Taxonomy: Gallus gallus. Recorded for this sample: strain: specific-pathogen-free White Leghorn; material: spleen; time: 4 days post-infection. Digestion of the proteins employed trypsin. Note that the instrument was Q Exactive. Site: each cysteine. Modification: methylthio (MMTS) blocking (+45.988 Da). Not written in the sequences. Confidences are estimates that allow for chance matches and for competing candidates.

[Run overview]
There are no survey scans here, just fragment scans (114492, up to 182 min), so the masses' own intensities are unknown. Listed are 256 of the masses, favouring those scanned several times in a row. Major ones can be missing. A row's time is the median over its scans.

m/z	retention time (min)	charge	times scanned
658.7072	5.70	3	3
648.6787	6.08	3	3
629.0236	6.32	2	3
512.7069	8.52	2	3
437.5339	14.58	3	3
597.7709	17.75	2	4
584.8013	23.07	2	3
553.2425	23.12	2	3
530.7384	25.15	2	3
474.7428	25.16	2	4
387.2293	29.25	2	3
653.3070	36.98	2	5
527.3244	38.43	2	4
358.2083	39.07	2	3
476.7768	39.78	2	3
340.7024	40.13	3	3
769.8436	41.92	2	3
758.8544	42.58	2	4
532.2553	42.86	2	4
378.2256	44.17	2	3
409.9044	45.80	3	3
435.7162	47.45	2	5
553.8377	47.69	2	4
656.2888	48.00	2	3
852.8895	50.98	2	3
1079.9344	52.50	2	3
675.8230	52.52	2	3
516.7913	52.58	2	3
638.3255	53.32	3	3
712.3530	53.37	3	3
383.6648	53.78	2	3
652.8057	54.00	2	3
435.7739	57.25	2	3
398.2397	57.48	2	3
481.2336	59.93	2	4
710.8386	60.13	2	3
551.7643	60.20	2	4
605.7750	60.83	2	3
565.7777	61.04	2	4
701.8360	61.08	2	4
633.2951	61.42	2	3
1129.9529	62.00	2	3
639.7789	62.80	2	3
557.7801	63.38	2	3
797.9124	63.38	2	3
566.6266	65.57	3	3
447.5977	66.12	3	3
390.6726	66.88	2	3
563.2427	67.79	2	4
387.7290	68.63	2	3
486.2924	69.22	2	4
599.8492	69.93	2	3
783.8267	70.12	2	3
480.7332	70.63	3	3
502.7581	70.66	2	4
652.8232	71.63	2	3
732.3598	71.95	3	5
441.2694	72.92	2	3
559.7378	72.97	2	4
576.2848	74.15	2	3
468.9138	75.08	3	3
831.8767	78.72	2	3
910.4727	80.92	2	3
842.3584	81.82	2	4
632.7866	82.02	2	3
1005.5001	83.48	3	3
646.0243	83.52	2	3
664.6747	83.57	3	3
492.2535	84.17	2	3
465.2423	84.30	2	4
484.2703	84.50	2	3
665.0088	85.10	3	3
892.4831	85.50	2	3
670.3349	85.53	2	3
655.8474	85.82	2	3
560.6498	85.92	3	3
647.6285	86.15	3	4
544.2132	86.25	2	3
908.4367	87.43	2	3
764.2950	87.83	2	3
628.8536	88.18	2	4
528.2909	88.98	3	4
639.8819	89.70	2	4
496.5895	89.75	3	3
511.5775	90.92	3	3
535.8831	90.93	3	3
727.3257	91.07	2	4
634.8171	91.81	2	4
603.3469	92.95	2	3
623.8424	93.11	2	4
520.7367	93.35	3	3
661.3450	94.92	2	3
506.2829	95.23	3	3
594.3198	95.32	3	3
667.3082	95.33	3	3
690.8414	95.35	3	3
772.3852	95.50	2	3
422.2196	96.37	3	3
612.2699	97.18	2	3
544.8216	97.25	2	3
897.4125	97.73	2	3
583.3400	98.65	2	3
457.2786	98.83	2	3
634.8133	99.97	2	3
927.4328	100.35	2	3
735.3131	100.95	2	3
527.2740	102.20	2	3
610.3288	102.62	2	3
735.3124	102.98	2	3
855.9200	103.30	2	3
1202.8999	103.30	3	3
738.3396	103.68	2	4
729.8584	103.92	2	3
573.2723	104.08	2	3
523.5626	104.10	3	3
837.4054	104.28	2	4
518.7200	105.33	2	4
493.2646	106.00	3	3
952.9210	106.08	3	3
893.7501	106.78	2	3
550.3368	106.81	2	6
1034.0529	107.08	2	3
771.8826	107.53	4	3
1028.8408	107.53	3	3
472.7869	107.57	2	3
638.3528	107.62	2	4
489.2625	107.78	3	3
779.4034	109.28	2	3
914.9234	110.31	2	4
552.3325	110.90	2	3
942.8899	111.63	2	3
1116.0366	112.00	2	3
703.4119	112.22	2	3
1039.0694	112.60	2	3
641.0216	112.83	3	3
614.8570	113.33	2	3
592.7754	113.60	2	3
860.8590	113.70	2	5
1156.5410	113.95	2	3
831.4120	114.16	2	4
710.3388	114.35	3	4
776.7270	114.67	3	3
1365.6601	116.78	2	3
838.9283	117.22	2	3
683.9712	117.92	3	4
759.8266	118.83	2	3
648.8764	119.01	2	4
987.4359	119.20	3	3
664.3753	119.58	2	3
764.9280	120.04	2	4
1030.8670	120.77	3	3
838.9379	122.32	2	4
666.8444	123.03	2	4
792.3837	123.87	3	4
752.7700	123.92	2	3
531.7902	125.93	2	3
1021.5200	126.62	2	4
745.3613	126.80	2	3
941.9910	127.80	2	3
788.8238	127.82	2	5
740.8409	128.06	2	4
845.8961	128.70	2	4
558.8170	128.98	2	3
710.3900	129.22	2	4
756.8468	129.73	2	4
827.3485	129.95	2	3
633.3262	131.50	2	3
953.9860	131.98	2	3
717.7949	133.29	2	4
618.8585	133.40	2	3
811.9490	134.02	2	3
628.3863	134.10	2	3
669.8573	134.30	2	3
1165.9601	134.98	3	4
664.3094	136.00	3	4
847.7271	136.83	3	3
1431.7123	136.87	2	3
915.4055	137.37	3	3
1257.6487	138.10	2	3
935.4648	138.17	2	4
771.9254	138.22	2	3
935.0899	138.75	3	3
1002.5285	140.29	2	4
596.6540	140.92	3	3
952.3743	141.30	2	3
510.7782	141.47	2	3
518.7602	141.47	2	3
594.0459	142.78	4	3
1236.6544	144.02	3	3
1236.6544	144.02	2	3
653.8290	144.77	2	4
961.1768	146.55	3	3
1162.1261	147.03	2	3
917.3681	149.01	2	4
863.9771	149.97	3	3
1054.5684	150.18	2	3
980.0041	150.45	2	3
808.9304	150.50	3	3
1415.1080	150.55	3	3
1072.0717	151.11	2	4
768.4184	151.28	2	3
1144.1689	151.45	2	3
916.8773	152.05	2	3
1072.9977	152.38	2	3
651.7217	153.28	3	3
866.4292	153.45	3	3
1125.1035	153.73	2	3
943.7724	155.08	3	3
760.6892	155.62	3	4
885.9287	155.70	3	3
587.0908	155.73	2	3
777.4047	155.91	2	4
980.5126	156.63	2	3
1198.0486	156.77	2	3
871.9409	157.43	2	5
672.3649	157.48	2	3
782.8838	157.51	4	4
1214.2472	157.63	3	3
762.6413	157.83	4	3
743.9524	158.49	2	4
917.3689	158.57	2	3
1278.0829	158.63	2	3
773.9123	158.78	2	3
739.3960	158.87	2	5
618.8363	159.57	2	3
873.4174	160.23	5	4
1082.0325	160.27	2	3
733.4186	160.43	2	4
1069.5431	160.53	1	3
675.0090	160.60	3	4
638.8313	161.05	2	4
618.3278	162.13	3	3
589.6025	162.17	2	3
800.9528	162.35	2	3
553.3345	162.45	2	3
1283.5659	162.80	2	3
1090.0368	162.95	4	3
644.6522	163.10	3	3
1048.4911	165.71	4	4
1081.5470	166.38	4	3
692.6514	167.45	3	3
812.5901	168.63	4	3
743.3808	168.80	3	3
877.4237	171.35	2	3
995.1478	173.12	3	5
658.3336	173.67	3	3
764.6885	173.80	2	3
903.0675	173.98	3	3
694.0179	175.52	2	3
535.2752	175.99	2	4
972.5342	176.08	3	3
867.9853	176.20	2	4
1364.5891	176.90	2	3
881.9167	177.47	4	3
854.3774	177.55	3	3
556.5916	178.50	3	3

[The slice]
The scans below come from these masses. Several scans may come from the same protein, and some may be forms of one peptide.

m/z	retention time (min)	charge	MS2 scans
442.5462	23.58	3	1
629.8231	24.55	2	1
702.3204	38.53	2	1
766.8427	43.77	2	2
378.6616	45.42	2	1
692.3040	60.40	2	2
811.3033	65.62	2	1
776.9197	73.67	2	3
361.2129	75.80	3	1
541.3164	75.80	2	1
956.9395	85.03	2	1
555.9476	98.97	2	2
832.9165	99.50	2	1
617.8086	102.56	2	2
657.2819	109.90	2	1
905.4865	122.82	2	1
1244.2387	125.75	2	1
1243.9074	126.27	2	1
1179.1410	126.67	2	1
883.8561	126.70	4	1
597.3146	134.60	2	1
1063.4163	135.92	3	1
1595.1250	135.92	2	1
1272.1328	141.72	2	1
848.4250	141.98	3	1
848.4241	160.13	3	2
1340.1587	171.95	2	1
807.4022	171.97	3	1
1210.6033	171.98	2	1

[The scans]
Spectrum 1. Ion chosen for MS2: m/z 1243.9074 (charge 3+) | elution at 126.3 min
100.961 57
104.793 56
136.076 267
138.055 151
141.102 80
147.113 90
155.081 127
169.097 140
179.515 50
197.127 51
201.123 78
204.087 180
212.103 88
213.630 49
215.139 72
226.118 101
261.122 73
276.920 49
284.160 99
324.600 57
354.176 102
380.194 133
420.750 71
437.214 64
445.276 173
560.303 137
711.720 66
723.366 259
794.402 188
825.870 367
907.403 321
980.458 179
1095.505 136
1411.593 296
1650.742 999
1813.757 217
Assignments: 147.113 [y1+], 445.276 [y4+], 560.303 [y5+], 723.366 [y6+], 794.402 [y7+], 1095.505 [y9+], 1650.742 [y16+], 825.870 [y16++], 907.403 [y17++], 215.139 [b2+], 197.127 [b2-H2O+], 284.160 [b3-H2O+], 141.102 [internal-PA-CO], 155.081 [internal-GP], 169.097 [internal-PA], 201.123 [internal-SL], 212.103 [internal-GPG], 226.118 [internal-PGA], 261.122 [internal-YP], 354.176 [internal-PAAGG], 136.076 [imm(Y)]
Shortlist:
- LTSLYNTNYEYGPGAATVYPAAGGSDDWAYDQGIK as its M+1 isotope (prob. 0.85)
Source protein: Carboxypeptidase B (CPB1, E1BW20)

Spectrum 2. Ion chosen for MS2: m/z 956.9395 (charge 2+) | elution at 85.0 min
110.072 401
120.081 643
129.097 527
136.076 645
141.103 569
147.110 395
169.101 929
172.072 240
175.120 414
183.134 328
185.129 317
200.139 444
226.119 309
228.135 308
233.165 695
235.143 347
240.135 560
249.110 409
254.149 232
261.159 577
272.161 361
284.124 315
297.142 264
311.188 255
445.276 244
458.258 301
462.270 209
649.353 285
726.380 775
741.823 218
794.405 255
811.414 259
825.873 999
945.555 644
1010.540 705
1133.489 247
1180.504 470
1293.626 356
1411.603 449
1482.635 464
Assignments: 147.110 [y1+], 445.276 [y4+], 794.405 [y7+], 1411.603 [y13+], 1482.635 [y14+], 741.823 [y14++], 825.873 [y16++], 235.143 [a2+], 240.135 [internal-PAA], 136.076 [imm(Y)]
Shortlist:
- VYPAAGGSDDWAYDQGIK (prob. 0.90)
Source protein: Carboxypeptidase B (CPB1, E1BW20)

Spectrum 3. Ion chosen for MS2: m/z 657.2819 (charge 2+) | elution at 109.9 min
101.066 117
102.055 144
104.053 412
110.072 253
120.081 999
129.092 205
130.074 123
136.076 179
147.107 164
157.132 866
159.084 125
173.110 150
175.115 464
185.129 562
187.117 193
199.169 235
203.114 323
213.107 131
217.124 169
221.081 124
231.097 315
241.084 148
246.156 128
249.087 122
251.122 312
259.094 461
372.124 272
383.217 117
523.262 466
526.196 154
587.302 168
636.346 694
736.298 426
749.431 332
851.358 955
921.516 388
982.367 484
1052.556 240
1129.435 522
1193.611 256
Assignments: 246.156 [y2+], 383.217 [y3+], 587.302 [y5+], 736.298 [y6+], 982.367 [y8+], 1129.435 [y9+], 185.129 [b2+], 157.132 [a2+], 104.053 [imm(M)], 110.072 [imm(H)], 120.081 [imm(F)]
Shortlist:
- AIFMDCGFHAR (prob. 0.99)
Source protein: Carboxypeptidase B (CPB1, E1BW20)
Probably mixed in: EEMATILSFNR/2 at m/z 655.82, with 259.094 [b2+], 523.262 [y4+], 636.346 [y5+], 749.431 [y6+], 921.516 [y8+], 1052.556 [y9+]

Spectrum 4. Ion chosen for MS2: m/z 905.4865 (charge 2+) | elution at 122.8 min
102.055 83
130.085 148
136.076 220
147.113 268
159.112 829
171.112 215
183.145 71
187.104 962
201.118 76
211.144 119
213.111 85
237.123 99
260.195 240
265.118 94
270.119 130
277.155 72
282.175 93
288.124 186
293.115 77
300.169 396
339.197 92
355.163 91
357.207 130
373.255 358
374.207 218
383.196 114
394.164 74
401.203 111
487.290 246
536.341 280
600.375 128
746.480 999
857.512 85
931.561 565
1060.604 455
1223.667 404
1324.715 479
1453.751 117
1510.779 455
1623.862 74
Assignments: 147.113 [y1+], 260.195 [y2+], 536.341 [y4+], 746.480 [y6+], 931.561 [y8+], 1060.604 [y9+], 1223.667 [y10+], 1324.715 [y11+], 1453.751 [y12+], 1510.779 [y13+], 1623.862 [y14+], 130.085 [y1-NH3+], 857.512 [y7-NH3+], 159.112 [a2+], 171.112 [internal-IG], 211.144 [internal-PL], 237.123 [internal-TY-CO], 265.118 [internal-TY], 277.155 [internal-LY], 293.115 [internal-YE], 374.207 [internal-PLY], 394.164 [internal-ETY], 401.203 [internal-IGET], 487.290 [internal-PLYL], 600.375 [internal-PLYLL], 102.055 [imm(E)], 136.076 [imm(Y)]
Shortlist:
- SVIGETYEGQPLYLLK (prob. 0.99)
Source protein: Carboxypeptidase B (CPB1, E1BW20)

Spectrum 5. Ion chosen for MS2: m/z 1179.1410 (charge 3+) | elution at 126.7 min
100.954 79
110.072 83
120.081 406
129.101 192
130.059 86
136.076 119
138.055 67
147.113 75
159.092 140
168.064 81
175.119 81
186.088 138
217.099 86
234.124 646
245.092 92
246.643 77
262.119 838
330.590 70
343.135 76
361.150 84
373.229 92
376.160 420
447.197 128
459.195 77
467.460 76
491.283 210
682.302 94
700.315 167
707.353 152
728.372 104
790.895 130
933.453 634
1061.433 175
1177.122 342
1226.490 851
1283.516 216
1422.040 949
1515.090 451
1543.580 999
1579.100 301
Assignments: 147.113 [y1+], 491.283 [y4+], 707.353 [y6+], 933.453 [y8+], 1061.433 [y19++], 1226.490 [y23++], 1422.040 [y26++], 1515.090 [y27++], 1543.580 [y28++], 1579.100 [y29++], 262.119 [b2+], 376.160 [b3+], 447.197 [b4+], 129.101 [y1-H2O+], 245.092 [b2-NH3+], 234.124 [a2+], 186.088 [internal-NA], 700.315 [internal-PESEKE], 120.081 [imm(F)], 136.076 [imm(Y)], 159.092 [imm(W)]
Shortlist:
- NFNAGWCELGASDRPCASTYCGSAPESEKESK as its M+3 isotope (prob. 0.90)
Source protein: Carboxypeptidase B (CPB1, E1BW20)

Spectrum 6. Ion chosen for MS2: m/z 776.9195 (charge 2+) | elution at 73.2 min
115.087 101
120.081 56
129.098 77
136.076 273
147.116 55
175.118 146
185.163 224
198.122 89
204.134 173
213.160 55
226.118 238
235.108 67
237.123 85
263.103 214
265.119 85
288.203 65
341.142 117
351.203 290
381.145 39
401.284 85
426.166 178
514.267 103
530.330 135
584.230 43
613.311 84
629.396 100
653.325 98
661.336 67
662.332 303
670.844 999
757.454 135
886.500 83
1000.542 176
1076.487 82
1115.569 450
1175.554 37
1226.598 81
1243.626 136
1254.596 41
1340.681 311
Assignments: 175.118 [y1+], 288.203 [y2+], 401.284 [y3+], 530.330 [y4+], 629.396 [y5+], 757.454 [y6+], 886.500 [y7+], 1000.542 [y8+], 1115.569 [y9+], 1243.626 [y10+], 1340.681 [y11+], 670.844 [y11++], 213.160 [b2+], 1226.598 [y10-NH3+], 613.311 [y10-H2O++], 662.332 [y11-NH3++], 185.163 [a2+], 198.122 [internal-PQ-CO], 226.118 [internal-PQ], 584.230 [internal-PQDNE]
Shortlist:
- VIPQDNEQVEIIR (prob. 0.99)
Source protein: Carboxypeptidase B (CPB1, E1BW20)

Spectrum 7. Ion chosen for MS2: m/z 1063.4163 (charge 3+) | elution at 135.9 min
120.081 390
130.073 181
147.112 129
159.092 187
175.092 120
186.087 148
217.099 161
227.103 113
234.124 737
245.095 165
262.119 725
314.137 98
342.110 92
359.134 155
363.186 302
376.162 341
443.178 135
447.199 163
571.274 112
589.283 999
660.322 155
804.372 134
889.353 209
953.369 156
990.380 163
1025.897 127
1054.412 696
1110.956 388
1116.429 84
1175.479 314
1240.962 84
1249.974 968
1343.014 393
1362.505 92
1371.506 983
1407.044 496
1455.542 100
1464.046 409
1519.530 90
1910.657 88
Assignments: 147.112 [y1+], 363.186 [y3+], 589.283 [y5+], 660.322 [y6+], 804.372 [y8+], 953.369 [y9+], 1116.429 [y10+], 889.353 [y16++], 990.380 [y18++], 1025.897 [y19++], 1054.412 [y20++], 1110.956 [y21++], 1175.479 [y22++], 1249.974 [y23++], 1343.014 [y24++], 1407.044 [y26++], 262.119 [b2+], 376.162 [b3+], 447.199 [b4+], 571.274 [y5-H2O+], 1240.962 [y23-H2O++], 1362.505 [y25-H2O++], 1455.542 [y27-NH3++], 245.095 [b2-NH3+], 359.134 [b3-NH3+], 234.124 [a2+], 186.087 [internal-NA], 227.103 [internal-PE], 314.137 [internal-PES], 443.178 [internal-PESE], 120.081 [imm(F)], 159.092 [imm(W)]
Shortlist:
- NFNAGWCELGASDRPCASTYCGSAPESEK (prob. 0.99)
Source protein: Carboxypeptidase B (CPB1, E1BW20)

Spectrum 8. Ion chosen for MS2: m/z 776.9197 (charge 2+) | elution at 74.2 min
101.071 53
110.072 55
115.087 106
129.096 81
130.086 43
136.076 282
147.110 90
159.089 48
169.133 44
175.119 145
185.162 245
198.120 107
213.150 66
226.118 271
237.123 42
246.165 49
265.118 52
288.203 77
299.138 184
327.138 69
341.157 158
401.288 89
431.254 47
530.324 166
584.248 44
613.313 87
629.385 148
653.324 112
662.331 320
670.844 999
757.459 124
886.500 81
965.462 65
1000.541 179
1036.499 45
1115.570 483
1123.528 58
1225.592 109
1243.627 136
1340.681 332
Same precursor as scan 6. Recurring here: that scan's y3+, y6+, y7+, y8+, y9+, y10+, y11+ and y11++.
Assignments: 175.119 [y1+], 288.203 [y2+], 401.288 [y3+], 757.459 [y6+], 886.500 [y7+], 1000.541 [y8+], 1115.570 [y9+], 1243.627 [y10+], 1340.681 [y11+], 670.844 [y11++], 613.313 [y10-H2O++], 662.331 [y11-NH3++], 226.118 [internal-PQ], 101.071 [imm(Q)]
Shortlist:
- VIPQDNEQVEIIR (prob. 0.99)
Source protein: Carboxypeptidase B (CPB1, E1BW20)

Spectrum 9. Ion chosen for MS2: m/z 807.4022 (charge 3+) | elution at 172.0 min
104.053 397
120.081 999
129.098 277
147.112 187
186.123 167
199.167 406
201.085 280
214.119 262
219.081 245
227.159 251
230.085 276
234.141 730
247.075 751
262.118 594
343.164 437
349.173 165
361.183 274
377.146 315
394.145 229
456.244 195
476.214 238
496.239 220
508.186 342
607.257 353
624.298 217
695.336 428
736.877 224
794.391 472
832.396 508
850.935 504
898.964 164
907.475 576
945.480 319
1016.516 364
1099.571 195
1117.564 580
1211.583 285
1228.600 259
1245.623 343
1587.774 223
Assignments: 147.112 [y1+], 349.173 [y3+], 496.239 [y4+], 624.298 [y5+], 695.336 [y6+], 832.396 [y7+], 945.480 [y8+], 1016.516 [y9+], 1117.564 [y10+], 1245.623 [y11+], 736.877 [y13++], 1587.774 [y14+], 794.391 [y14++], 850.935 [y15++], 907.475 [y16++], 247.075 [b2+], 394.145 [b3+], 508.186 [b4+], 607.257 [b5+], 1228.600 [y11-NH3+], 219.081 [a2+], 186.123 [internal-NV-CO], 214.119 [internal-NV], 262.118 [internal-FN], 343.164 [internal-IDN], 377.146 [internal-DFN], 456.244 [internal-LIDN], 476.214 [internal-DFNV], 104.053 [imm(M)], 120.081 [imm(F)]
Shortlist:
- MDFNVLIDNLQTALHAQFDSK (prob. 0.99)
Source protein: Carboxypeptidase B (CPB1, E1BW20)

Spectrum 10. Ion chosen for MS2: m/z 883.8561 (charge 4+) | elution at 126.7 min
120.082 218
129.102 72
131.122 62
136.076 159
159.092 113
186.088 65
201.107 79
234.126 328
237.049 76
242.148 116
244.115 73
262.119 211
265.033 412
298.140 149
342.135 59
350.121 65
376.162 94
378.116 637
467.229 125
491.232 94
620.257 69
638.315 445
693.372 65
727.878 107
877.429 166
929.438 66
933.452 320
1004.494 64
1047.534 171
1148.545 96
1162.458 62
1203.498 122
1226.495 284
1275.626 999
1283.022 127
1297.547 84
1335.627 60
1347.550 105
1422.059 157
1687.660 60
Relative to scan 7, this peptide measures about 344.17 Da heavier. Recurring here: that scan's b2+ and b3+. Moved by the same mass, divided by the ion's charge: that scan's y5+ to 933.452 (y8+ here), y6+ to 1004.494 (y9+ here), y8+ to 1148.545 (y11+ here), y9+ to 1297.547 (y12+ here), y18++ to 1162.458 (y21++ here).
Assignments: 933.452 [y8+], 467.229 [y8++], 1004.494 [y9+], 1148.545 [y11+], 1297.547 [y12+], 1162.458 [y21++], 1226.495 [y23++], 1283.022 [y24++], 1347.550 [y25++], 1422.059 [y26++], 262.119 [b2+], 376.162 [b3+], 129.102 [y1-H2O+], 234.126 [a2+], 242.148 [internal-LGA], 298.140 [internal-APE], 120.082 [imm(F)], 136.076 [imm(Y)], 159.092 [imm(W)]
Shortlist:
- NFNAGWCELGASDRPCASTYCGSAPESEKESK (prob. 0.90)
Source protein: Carboxypeptidase B (CPB1, E1BW20)

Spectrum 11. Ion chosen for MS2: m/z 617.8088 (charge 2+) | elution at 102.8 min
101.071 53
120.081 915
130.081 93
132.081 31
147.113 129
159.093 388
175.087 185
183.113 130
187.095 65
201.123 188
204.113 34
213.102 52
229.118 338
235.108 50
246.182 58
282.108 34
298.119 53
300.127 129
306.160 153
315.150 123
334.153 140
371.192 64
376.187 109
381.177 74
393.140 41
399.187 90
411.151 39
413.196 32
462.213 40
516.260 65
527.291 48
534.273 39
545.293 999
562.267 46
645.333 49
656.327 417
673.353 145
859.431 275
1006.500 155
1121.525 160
Assignments: 147.113 [y1+], 246.182 [y2+], 545.293 [y5+], 673.353 [y6+], 859.431 [y7+], 1006.500 [y8+], 1121.525 [y9+], 229.118 [b2+], 376.187 [b3+], 562.267 [b4+], 656.327 [y6-NH3+], 201.123 [a2+], 534.273 [a4+], 306.160 [internal-FW-CO], 334.153 [internal-FW], 399.187 [internal-PDSV], 462.213 [internal-FWQ], 101.071 [imm(Q)], 120.081 [imm(F)], 159.093 [imm(W)]
Shortlist:
- LDFWQPDSVK (prob. 0.99)
Source protein: Carboxypeptidase B (CPB1, E1BW20)

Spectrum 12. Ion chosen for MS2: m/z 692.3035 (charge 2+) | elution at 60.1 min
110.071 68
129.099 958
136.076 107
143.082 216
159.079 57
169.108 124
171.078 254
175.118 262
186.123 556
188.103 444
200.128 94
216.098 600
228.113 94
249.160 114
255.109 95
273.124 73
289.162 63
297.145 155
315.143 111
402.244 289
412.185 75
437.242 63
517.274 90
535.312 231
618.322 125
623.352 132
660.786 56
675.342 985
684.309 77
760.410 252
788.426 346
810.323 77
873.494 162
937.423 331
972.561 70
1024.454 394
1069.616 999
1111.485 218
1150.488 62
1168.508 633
Assignments: 175.118 [y1+], 289.162 [y2+], 402.244 [y3+], 517.274 [y4+], 618.322 [y5+], 675.342 [y6+], 788.426 [y7+], 937.423 [y8+], 1024.454 [y9+], 1111.485 [y10+], 1168.508 [y11+], 216.098 [b2+], 1150.488 [y11-H2O+], 255.109 [b3-H2O+], 188.103 [a2+]
Shortlist:
- NTGSSCIGTDLNR (prob. 0.99)
Source protein: Carboxypeptidase B (CPB1, E1BW20)

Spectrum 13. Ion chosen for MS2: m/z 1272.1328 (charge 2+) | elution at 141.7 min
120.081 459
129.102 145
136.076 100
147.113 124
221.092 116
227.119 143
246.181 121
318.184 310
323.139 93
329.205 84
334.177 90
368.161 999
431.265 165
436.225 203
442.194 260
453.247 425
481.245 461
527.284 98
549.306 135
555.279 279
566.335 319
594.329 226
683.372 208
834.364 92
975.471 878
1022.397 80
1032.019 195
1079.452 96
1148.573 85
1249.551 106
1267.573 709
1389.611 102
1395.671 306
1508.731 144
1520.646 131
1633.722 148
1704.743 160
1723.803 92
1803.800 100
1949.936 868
Assignments: 147.113 [y1+], 246.181 [y2+], 1267.573 [y11+], 1395.671 [y12+], 1949.936 [y17+], 975.471 [y17++], 1032.019 [y18++], 221.092 [b2+], 368.161 [b3+], 481.245 [b4+], 594.329 [b5+], 129.102 [y1-H2O+], 453.247 [a4+], 566.335 [a5+], 318.184 [internal-GFL], 431.265 [internal-GFLL], 442.194 [internal-PESQ], 555.279 [internal-PESQI], 683.372 [internal-PESQIK], 120.081 [imm(F)], 136.076 [imm(Y)]
Shortlist:
- YGFLLPESQIKPTCEETMLAVK (prob. 0.90)
Source protein: Carboxypeptidase B (CPB1, E1BW20)

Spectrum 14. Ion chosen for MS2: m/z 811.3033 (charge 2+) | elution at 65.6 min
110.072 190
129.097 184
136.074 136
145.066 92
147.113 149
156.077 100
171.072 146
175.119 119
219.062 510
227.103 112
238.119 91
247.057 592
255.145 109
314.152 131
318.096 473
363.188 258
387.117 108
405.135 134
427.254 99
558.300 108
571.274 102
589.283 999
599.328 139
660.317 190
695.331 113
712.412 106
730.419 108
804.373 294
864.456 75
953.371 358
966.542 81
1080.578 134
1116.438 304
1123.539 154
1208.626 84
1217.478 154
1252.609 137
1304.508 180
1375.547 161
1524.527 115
Against scan 7, the neutral mass is about 1566.64 Da lighter. The peaks in common include scan 7's y1+, y3+, y5+, y6+, y8+, y9+ and y10+.
Assignments: 147.113 [y1+], 363.188 [y3+], 589.283 [y5+], 660.317 [y6+], 804.373 [y8+], 953.371 [y9+], 1116.438 [y10+], 1217.478 [y11+], 1304.508 [y12+], 1375.547 [y13+], 1524.527 [y14+], 247.057 [b2+], 318.096 [b3+], 571.274 [y5-H2O+], 387.117 [b4-H2O+], 219.062 [a2+], 227.103 [internal-PE], 136.074 [imm(Y)]
Shortlist:
- PCASTYCGSAPESEK (prob. 0.99)
Source protein: Carboxypeptidase B (CPB1, E1BW20)

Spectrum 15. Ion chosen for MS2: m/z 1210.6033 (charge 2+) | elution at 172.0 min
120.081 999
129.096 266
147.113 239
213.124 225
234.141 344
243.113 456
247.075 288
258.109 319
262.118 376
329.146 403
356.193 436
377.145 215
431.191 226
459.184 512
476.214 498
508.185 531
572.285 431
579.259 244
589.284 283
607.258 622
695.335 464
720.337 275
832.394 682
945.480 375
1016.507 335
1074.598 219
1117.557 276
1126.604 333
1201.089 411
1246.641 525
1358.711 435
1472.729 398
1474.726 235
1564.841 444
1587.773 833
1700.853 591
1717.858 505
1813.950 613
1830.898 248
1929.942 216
Same neutral mass as scan 9, at another charge and at about the same time. Recurring here: scan 9's b5+, y1+, y6+, y7+, y8+, y9+, y10+ and y14+.
Assignments: 147.113 [y1+], 234.141 [y2+], 695.335 [y6+], 832.394 [y7+], 945.480 [y8+], 1016.507 [y9+], 1117.557 [y10+], 1358.711 [y12+], 1472.729 [y13+], 1587.773 [y14+], 1700.853 [y15+], 1813.950 [y16+], 247.075 [b2+], 508.185 [b4+], 607.258 [b5+], 720.337 [b6+], 579.259 [a5+], 262.118 [internal-FN], 356.193 [internal-NLQ], 377.145 [internal-DFN], 476.214 [internal-DFNV], 120.081 [imm(F)]
Shortlist:
- MDFNVLIDNLQTALHAQFDSK (prob. 0.99)
Source protein: Carboxypeptidase B (CPB1, E1BW20)

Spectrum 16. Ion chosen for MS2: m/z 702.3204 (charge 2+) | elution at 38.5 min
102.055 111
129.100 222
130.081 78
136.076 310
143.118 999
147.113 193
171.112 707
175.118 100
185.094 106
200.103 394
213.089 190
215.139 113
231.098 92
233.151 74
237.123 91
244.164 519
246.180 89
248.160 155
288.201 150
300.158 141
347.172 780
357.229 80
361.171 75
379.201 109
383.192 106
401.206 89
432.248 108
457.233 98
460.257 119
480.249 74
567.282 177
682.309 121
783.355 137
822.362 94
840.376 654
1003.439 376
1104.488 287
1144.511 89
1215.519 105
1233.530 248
Assignments: 147.113 [y1+], 248.160 [y2+], 379.201 [y3+], 480.249 [y4+], 567.282 [y5+], 682.309 [y6+], 783.355 [y7+], 840.376 [y8+], 1003.439 [y9+], 1104.488 [y10+], 1233.530 [y11+], 171.112 [b2+], 300.158 [b3+], 401.206 [b4+], 822.362 [y8-H2O+], 1215.519 [y11-H2O+], 383.192 [b4-H2O+], 143.118 [a2+], 213.089 [internal-ET-H2O], 231.098 [internal-ET], 102.055 [imm(E)], 136.076 [imm(Y)]
Shortlist:
- AVETYGTDSTMTK (prob. 0.99)
Source protein: Carboxypeptidase B (CPB1, E1BW20)

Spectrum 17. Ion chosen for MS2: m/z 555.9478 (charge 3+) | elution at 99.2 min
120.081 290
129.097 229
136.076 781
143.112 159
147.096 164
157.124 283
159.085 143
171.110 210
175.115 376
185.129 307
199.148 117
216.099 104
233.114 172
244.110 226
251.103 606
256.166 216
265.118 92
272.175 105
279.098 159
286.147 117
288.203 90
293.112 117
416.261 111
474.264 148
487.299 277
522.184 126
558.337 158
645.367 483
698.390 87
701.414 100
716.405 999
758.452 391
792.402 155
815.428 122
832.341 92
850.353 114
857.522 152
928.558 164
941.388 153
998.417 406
Assignments: 416.261 [y3+], 487.299 [y4+], 558.337 [y5+], 645.367 [y6+], 716.405 [y7+], 279.098 [b2+], 522.184 [b4+], 850.353 [b7+], 698.390 [y7-H2O+], 832.341 [b7-H2O+], 251.103 [a2+], 185.129 [internal-AI], 216.099 [internal-NT], 256.166 [internal-AAI], 136.076 [imm(Y)]
Shortlist:
- DYNELNTVASAAIQR as its M+1 isotope (prob. 0.99)
Source protein: Carboxypeptidase B (CPB1, E1BW20)

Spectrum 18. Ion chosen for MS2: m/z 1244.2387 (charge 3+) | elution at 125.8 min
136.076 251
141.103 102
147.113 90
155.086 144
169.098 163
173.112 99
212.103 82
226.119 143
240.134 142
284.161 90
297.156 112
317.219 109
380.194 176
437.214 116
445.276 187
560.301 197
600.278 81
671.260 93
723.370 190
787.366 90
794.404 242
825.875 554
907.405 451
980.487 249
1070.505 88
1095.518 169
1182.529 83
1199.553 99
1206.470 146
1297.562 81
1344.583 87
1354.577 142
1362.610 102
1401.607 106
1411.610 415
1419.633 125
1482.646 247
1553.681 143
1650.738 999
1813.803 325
Assignments: 147.113 [y1+], 317.219 [y3+], 445.276 [y4+], 560.301 [y5+], 723.370 [y6+], 794.404 [y7+], 980.487 [y8+], 1095.518 [y9+], 1297.562 [y11+], 1354.577 [y12+], 1411.610 [y13+], 1482.646 [y14+], 1553.681 [y15+], 1650.738 [y16+], 825.875 [y16++], 1813.803 [y17+], 907.405 [y17++], 1070.505 [b9+], 1199.553 [b10+], 1362.610 [b11+], 1419.633 [b12+], 284.161 [b3-H2O+], 1182.529 [b10-NH3+], 1401.607 [b12-H2O+], 141.103 [internal-PA-CO], 169.098 [internal-PA], 212.103 [internal-GPG], 226.119 [internal-PGA], 240.134 [internal-PAA], 297.156 [internal-PGAA], 136.076 [imm(Y)]
Shortlist:
- LTSLYNTNYEYGPGAATVYPAAGGSDDWAYDQGIK as its M+2 isotope (prob. 0.99)
Source protein: Carboxypeptidase B (CPB1, E1BW20)

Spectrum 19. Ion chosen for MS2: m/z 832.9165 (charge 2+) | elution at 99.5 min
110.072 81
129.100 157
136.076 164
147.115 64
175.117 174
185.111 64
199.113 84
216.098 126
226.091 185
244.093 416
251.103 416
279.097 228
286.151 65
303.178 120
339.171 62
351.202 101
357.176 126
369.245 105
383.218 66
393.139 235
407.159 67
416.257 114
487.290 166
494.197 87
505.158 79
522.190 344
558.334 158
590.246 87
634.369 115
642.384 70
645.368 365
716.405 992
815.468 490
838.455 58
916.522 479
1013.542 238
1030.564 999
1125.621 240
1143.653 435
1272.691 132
Assignments: 175.117 [y1+], 303.178 [y2+], 416.257 [y3+], 487.290 [y4+], 558.334 [y5+], 645.368 [y6+], 716.405 [y7+], 815.468 [y8+], 916.522 [y9+], 1030.564 [y10+], 1143.653 [y11+], 1272.691 [y12+], 279.097 [b2+], 393.139 [b3+], 522.190 [b4+], 286.151 [y2-NH3+], 1013.542 [y10-NH3+], 1125.621 [y11-H2O+], 505.158 [b4-NH3+], 251.103 [a2+], 216.098 [internal-NT], 244.093 [internal-NE], 357.176 [internal-NEL], 407.159 [internal-YNE], 136.076 [imm(Y)]
Shortlist:
- DYNELNTVASAAIQR (prob. 0.99)
Source protein: Carboxypeptidase B (CPB1, E1BW20)

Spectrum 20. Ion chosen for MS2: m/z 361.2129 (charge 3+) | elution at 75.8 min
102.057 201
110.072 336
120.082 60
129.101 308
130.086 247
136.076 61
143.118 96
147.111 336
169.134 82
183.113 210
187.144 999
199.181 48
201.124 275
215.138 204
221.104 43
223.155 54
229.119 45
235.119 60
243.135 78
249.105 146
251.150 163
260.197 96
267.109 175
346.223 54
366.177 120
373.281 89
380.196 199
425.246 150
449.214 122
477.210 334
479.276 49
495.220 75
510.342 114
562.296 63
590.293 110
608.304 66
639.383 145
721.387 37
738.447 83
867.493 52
Assignments: 147.111 [y1+], 260.197 [y2+], 373.281 [y3+], 187.144 [y3++], 510.342 [y4+], 639.383 [y5+], 738.447 [y6+], 867.493 [y7+], 215.138 [b2+], 129.101 [y1-H2O+], 130.086 [y1-NH3+], 201.124 [internal-EV-CO], 223.155 [internal-HL-CO], 229.119 [internal-EV], 243.135 [internal-LE], 251.150 [internal-HL], 267.109 [internal-EH], 366.177 [internal-VEH], 380.196 [internal-EHL], 495.220 [internal-EVEH], 110.072 [imm(H)]
Shortlist:
- TLEVEHLLK (prob. 0.99)
Source protein: Carboxypeptidase B (CPB1, E1BW20)

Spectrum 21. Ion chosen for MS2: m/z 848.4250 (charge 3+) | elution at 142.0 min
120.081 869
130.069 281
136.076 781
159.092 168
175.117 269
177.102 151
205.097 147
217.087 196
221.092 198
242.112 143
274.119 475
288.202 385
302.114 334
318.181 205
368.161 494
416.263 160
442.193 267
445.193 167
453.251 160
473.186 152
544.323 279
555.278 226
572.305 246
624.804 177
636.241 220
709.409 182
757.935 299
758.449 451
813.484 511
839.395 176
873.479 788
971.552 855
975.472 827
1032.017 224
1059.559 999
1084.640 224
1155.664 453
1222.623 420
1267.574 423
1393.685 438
Same neutral mass as scan 13, at another charge and at about the same time. The peaks in common include scan 13's b2+, b3+, y11+, y17++ and y18++.
Assignments: 1267.574 [y11+], 975.472 [y17++], 1032.017 [y18++], 221.092 [b2+], 368.161 [b3+], 544.323 [y5-NH3+], 318.181 [internal-GFL], 442.193 [internal-PESQ], 555.278 [internal-PESQI], 120.081 [imm(F)], 136.076 [imm(Y)]
Shortlist:
- YGFLLPESQIKPTCEETMLAVK (prob. 0.60)
Source protein: Carboxypeptidase B (CPB1, E1BW20), if the peptide is right
Probably mixed in: DWGNYWDTIQQLR/2 at m/z 847.90, with 288.202 [y2+], 302.114 [b2+], 416.263 [y3+], 636.241 [b5+], 758.449 [y6+], 873.479 [y7+], 1059.559 [y8+], 1222.623 [y9+], 1393.685 [y11+]

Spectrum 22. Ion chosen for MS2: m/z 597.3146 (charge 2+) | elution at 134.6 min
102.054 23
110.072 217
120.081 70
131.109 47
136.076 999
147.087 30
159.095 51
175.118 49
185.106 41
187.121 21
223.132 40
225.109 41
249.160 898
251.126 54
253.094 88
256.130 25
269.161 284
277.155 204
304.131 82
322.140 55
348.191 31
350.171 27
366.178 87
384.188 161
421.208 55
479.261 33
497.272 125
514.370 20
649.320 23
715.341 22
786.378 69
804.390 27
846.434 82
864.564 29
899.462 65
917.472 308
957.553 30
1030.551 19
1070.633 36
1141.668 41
Assignments: 269.161 [y2+], 384.188 [y3+], 497.272 [y4+], 846.434 [y7+], 917.472 [y8+], 1030.551 [y9+], 277.155 [b2+], 348.191 [b3+], 366.178 [y3-H2O+], 479.261 [y4-H2O+], 899.462 [y8-H2O+], 249.160 [a2+], 253.094 [internal-DH], 304.131 [internal-ASY-H2O], 322.140 [internal-ASY], 350.171 [internal-SYV], 421.208 [internal-ASYV], 110.072 [imm(H)], 136.076 [imm(Y)]
Shortlist:
- YIASYVLDHL (prob. 0.99)
Source protein: Carboxypeptidase B (CPB1, E1BW20)

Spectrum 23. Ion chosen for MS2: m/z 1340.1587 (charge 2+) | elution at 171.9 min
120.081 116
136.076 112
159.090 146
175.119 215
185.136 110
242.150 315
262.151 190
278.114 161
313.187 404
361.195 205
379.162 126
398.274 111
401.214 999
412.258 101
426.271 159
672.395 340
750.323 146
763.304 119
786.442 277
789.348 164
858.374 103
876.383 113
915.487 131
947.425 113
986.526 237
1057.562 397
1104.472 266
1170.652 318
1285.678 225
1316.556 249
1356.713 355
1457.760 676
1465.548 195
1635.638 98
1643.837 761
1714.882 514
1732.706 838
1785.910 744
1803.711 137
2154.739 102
Assignments: 175.119 [y1+], 262.151 [y2+], 672.395 [y6+], 786.442 [y7+], 915.487 [y8+], 986.526 [y9+], 1057.562 [y10+], 1170.652 [y11+], 1285.678 [y12+], 1356.713 [y13+], 1457.760 [y14+], 1643.837 [y15+], 1714.882 [y16+], 1785.910 [y17+], 278.114 [b2+], 379.162 [b3+], 763.304 [b6-H2O+], 876.383 [b7-H2O+], 947.425 [b8-H2O+], 136.076 [imm(Y)], 159.090 [imm(W)]
Shortlist:
- YNTWDTIAAWTADIAAENPTLVSR (prob. 0.99)
Source protein: Carboxypeptidase B (CPB1, E1BW20)

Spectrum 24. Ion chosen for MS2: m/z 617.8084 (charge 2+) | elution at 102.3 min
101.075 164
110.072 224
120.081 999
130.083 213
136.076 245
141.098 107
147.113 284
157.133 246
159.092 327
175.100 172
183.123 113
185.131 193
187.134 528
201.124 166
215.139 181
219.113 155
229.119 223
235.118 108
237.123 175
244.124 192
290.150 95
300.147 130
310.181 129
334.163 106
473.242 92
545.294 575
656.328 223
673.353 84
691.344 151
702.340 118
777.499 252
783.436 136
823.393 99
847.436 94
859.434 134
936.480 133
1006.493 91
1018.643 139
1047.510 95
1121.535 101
Same precursor as scan 11. The peaks in common include scan 11's b2+, y1+, y5+, y6+, y7+, y8+ and y9+.
Assignments: 147.113 [y1+], 545.294 [y5+], 673.353 [y6+], 859.434 [y7+], 1006.493 [y8+], 1121.535 [y9+], 229.119 [b2+], 656.328 [y6-NH3+], 201.124 [a2+], 120.081 [imm(F)], 159.092 [imm(W)]
Shortlist:
- LDFWQPDSVK (prob. 0.99)
Source protein: Carboxypeptidase B (CPB1, E1BW20)

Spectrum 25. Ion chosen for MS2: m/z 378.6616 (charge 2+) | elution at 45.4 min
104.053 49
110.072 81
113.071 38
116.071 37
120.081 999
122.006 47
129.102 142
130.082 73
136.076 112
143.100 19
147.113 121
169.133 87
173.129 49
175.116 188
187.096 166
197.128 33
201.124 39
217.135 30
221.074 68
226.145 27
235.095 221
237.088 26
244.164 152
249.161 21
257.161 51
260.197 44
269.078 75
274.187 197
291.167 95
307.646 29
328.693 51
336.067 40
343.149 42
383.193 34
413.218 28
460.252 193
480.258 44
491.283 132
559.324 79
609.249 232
Assignments: none made
Shortlist: not identified

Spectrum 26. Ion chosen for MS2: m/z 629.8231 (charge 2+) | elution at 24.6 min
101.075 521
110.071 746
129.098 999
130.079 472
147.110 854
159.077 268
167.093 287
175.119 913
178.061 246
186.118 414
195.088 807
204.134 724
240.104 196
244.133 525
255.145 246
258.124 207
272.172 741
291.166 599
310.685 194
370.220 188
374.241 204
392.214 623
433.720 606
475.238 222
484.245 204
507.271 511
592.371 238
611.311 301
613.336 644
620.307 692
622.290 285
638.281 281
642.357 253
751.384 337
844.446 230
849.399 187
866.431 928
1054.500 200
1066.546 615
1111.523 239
Assignments: 204.134 [y2+], 291.166 [y3+], 392.214 [y4+], 638.281 [y6+], 370.220 [b3+], 310.685 [b5++], 866.431 [b7+], 433.720 [b7++], 484.245 [b8++], 1111.523 [b10+], 849.399 [b7-NH3+], 475.238 [b8-H2O++], 110.071 [imm(H)]
Shortlist:
- RNVHLMDTSGK as its M+1 isotope (prob. 0.90)

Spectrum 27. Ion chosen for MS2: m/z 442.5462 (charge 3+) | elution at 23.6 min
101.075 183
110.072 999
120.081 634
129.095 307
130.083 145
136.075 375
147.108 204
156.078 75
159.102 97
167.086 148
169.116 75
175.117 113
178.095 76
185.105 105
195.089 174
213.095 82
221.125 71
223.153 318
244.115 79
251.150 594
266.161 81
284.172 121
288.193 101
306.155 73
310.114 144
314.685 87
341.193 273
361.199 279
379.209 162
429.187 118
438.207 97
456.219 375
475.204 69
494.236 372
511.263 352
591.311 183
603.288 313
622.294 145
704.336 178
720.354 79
Assignments: 284.172 [y2+], 341.193 [y3+], 456.219 [y4+], 603.288 [y5+], 704.336 [y6+], 251.150 [b2+], 379.209 [b3+], 494.236 [b4+], 622.294 [b5+], 266.161 [y2-H2O+], 438.207 [y4-H2O+], 361.199 [b3-H2O+], 223.153 [a2+], 195.089 [internal-GH], 310.114 [internal-DGH], 110.072 [imm(H)], 120.081 [imm(F)]
Shortlist:
- HLQDQTFDGHK (prob. 0.99)
Source protein: Carboxypeptidase B (CPB1, E1BW20)

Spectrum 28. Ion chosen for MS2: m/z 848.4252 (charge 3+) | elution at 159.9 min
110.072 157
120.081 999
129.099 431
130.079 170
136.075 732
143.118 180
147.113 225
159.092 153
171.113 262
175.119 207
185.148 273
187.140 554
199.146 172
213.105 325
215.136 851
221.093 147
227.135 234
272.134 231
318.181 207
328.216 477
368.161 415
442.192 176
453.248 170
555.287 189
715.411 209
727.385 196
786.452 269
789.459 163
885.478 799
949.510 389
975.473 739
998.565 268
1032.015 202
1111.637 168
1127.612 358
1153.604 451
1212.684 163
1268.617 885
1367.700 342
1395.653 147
The same neutral mass as scan 13, at another charge, but 18 min later. Recurring here: scan 13's b2+, b3+, y1+, y17++ and y18++.
Assignments: 147.113 [y1+], 975.473 [y17++], 1032.015 [y18++], 221.093 [b2+], 368.161 [b3+], 318.181 [internal-GFL], 442.192 [internal-PESQ], 120.081 [imm(F)], 136.075 [imm(Y)]
Shortlist:
- YGFLLPESQIKPTCEETMLAVK (prob. 0.90)
Source protein: Carboxypeptidase B (CPB1, E1BW20)
Probably mixed in: TLLVDGFYAAEQVLR/2 at m/z 847.96, with 175.119 [y1+], 715.411 [y6+], 786.452 [y7+], 949.510 [y8+], 1153.604 [y10+], 1367.700 [y12+]

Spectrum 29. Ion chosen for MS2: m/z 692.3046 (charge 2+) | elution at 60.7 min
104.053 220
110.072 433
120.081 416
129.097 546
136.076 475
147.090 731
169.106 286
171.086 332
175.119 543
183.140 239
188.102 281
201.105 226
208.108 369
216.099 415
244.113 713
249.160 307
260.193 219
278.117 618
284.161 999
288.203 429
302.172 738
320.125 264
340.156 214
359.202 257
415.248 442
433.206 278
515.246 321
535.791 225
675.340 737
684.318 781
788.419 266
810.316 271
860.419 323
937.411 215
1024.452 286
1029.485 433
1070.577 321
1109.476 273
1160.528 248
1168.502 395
The same precursor as scan 12. Shared peaks include that scan's b2+, y1+, y6+, y7+, y8+, y9+ and y11+.
Assignments: 175.119 [y1+], 675.340 [y6+], 788.419 [y7+], 937.411 [y8+], 1024.452 [y9+], 1168.502 [y11+], 216.099 [b2+], 188.102 [a2+]
Shortlist:
- NTGSSCIGTDLNR (prob. 0.99)
Source protein: Carboxypeptidase B (CPB1, E1BW20)

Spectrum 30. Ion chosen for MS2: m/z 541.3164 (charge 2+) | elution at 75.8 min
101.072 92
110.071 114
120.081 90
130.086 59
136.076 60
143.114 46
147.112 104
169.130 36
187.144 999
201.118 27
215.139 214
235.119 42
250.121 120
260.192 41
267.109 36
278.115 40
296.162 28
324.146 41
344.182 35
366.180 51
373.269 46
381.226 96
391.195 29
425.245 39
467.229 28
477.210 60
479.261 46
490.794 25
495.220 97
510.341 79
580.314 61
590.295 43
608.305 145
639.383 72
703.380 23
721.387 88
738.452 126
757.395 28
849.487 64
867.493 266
Same neutral mass as scan 20, in a different charge state and at about the same time. Shared peaks include that scan's b2+, y1+, y4+, y5+, y6+ and y7+.
Assignments: 147.112 [y1+], 510.341 [y4+], 639.383 [y5+], 738.452 [y6+], 867.493 [y7+], 490.794 [y8++], 215.139 [b2+], 344.182 [b3+], 130.086 [y1-NH3+], 849.487 [y7-H2O+], 187.144 [a2+], 267.109 [internal-EH], 366.180 [internal-VEH], 479.261 [internal-VEHL], 495.220 [internal-EVEH], 110.071 [imm(H)]
Shortlist:
- TLEVEHLLK (prob. 0.99)
Source protein: Carboxypeptidase B (CPB1, E1BW20)

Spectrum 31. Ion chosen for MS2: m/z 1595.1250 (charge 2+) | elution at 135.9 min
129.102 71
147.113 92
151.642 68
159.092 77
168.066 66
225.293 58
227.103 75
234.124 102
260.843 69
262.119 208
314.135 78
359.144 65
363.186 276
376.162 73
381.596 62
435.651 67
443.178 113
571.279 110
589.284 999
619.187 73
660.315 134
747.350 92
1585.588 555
Assignments: 147.113 [y1+], 363.186 [y3+], 589.284 [y5+], 660.315 [y6+], 747.350 [y7+], 262.119 [b2+], 376.162 [b3+], 129.102 [y1-H2O+], 234.124 [a2+], 227.103 [internal-PE], 314.135 [internal-PES], 443.178 [internal-PESE], 159.092 [imm(W)]
Shortlist:
- NFNAGWCELGASDRPCASTYCGSAPESEK as its M+1 isotope (prob. 0.90)
Source protein: Carboxypeptidase B (CPB1, E1BW20)

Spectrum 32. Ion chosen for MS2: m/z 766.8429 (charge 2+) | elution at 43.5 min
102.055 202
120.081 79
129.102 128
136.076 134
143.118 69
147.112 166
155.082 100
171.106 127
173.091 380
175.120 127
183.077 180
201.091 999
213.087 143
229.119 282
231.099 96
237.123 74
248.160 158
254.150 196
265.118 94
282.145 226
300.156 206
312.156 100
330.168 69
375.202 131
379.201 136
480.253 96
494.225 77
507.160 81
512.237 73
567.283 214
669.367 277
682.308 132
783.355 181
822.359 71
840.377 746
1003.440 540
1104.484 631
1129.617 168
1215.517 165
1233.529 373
Relative to scan 16, this peptide measures about 129.05 Da heavier. Recurring here: scan 16's y4+, y5+, y6+, y7+, y8+, y9+, y10+ and y11+. Moved by the same mass: scan 16's b2+ to 300.156 (b3+ here).
Assignments: 147.112 [y1+], 248.160 [y2+], 379.201 [y3+], 480.253 [y4+], 567.283 [y5+], 682.308 [y6+], 783.355 [y7+], 840.377 [y8+], 1003.440 [y9+], 1104.484 [y10+], 1233.529 [y11+], 300.156 [b3+], 129.102 [y1-H2O+], 822.359 [y8-H2O+], 1215.517 [y11-H2O+], 183.077 [b2-H2O+], 282.145 [b3-H2O+], 512.237 [b5-H2O+], 102.055 [a1+], 173.091 [a2+], 213.087 [internal-ET-H2O], 229.119 [internal-VE], 231.099 [internal-ET], 237.123 [internal-TY-CO], 265.118 [internal-TY], 312.156 [internal-VET-H2O], 330.168 [internal-VET], 136.076 [imm(Y)]
Shortlist:
- EAVETYGTDSTMTK (prob. 0.99)
Source protein: Carboxypeptidase B (CPB1, E1BW20)

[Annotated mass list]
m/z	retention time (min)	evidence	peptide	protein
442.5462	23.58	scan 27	HLQDQTFDGHK	CPB1
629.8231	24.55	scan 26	RNVHLMDTSGK as its M+1 isotope	-
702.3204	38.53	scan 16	AVETYGTDSTMTK	CPB1
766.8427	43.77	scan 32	EAVETYGTDSTMTK	CPB1
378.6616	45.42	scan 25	no label	-
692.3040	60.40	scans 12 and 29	NTGSSCIGTDLNR	CPB1
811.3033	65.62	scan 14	PCASTYCGSAPESEK	CPB1
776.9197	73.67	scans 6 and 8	VIPQDNEQVEIIR	CPB1
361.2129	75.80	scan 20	TLEVEHLLK	CPB1
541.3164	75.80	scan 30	TLEVEHLLK	CPB1
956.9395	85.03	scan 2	VYPAAGGSDDWAYDQGIK	CPB1
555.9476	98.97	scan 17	DYNELNTVASAAIQR as its M+1 isotope	CPB1
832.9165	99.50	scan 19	DYNELNTVASAAIQR	CPB1
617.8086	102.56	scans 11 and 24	LDFWQPDSVK	CPB1
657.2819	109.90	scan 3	AIFMDCGFHAR	CPB1
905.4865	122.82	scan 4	SVIGETYEGQPLYLLK	CPB1
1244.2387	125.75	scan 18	LTSLYNTNYEYGPGAATVYPAAGGSDDWAYDQGIK as its M+2 isotope	CPB1
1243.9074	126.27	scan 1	LTSLYNTNYEYGPGAATVYPAAGGSDDWAYDQGIK as its M+1 isotope	CPB1
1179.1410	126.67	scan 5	NFNAGWCELGASDRPCASTYCGSAPESEKESK as its M+3 isotope	CPB1
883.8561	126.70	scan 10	NFNAGWCELGASDRPCASTYCGSAPESEKESK	CPB1
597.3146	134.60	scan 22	YIASYVLDHL	CPB1
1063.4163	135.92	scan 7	NFNAGWCELGASDRPCASTYCGSAPESEK	CPB1
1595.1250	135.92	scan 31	NFNAGWCELGASDRPCASTYCGSAPESEK as its M+1 isotope	CPB1
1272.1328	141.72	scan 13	YGFLLPESQIKPTCEETMLAVK	CPB1
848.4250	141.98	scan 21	YGFLLPESQIKPTCEETMLAVK (uncertain)	CPB1, if the peptide is right
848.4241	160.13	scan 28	YGFLLPESQIKPTCEETMLAVK	CPB1
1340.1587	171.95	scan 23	YNTWDTIAAWTADIAAENPTLVSR	CPB1
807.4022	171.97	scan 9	MDFNVLIDNLQTALHAQFDSK	CPB1
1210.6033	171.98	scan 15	MDFNVLIDNLQTALHAQFDSK	CPB1

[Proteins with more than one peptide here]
- Scans 1, 2, 3, 4, 5, 6, 7, 8, 9, 10, 11, 12, 13, 14, 15, 16, 17, 18, 19, 20, 22, 23, 24, 27, 28, 29, 30, 31 and 32: 19 peptides of Carboxypeptidase B (CPB1, E1BW20). These scans cover residues 16-26, 30-42, 50-59, 76-84, 88-108, 119-158, 168-178, 192-205, 240-284, 323-372 and 385-416 of its 417 residues. Scan 21 may belong here too.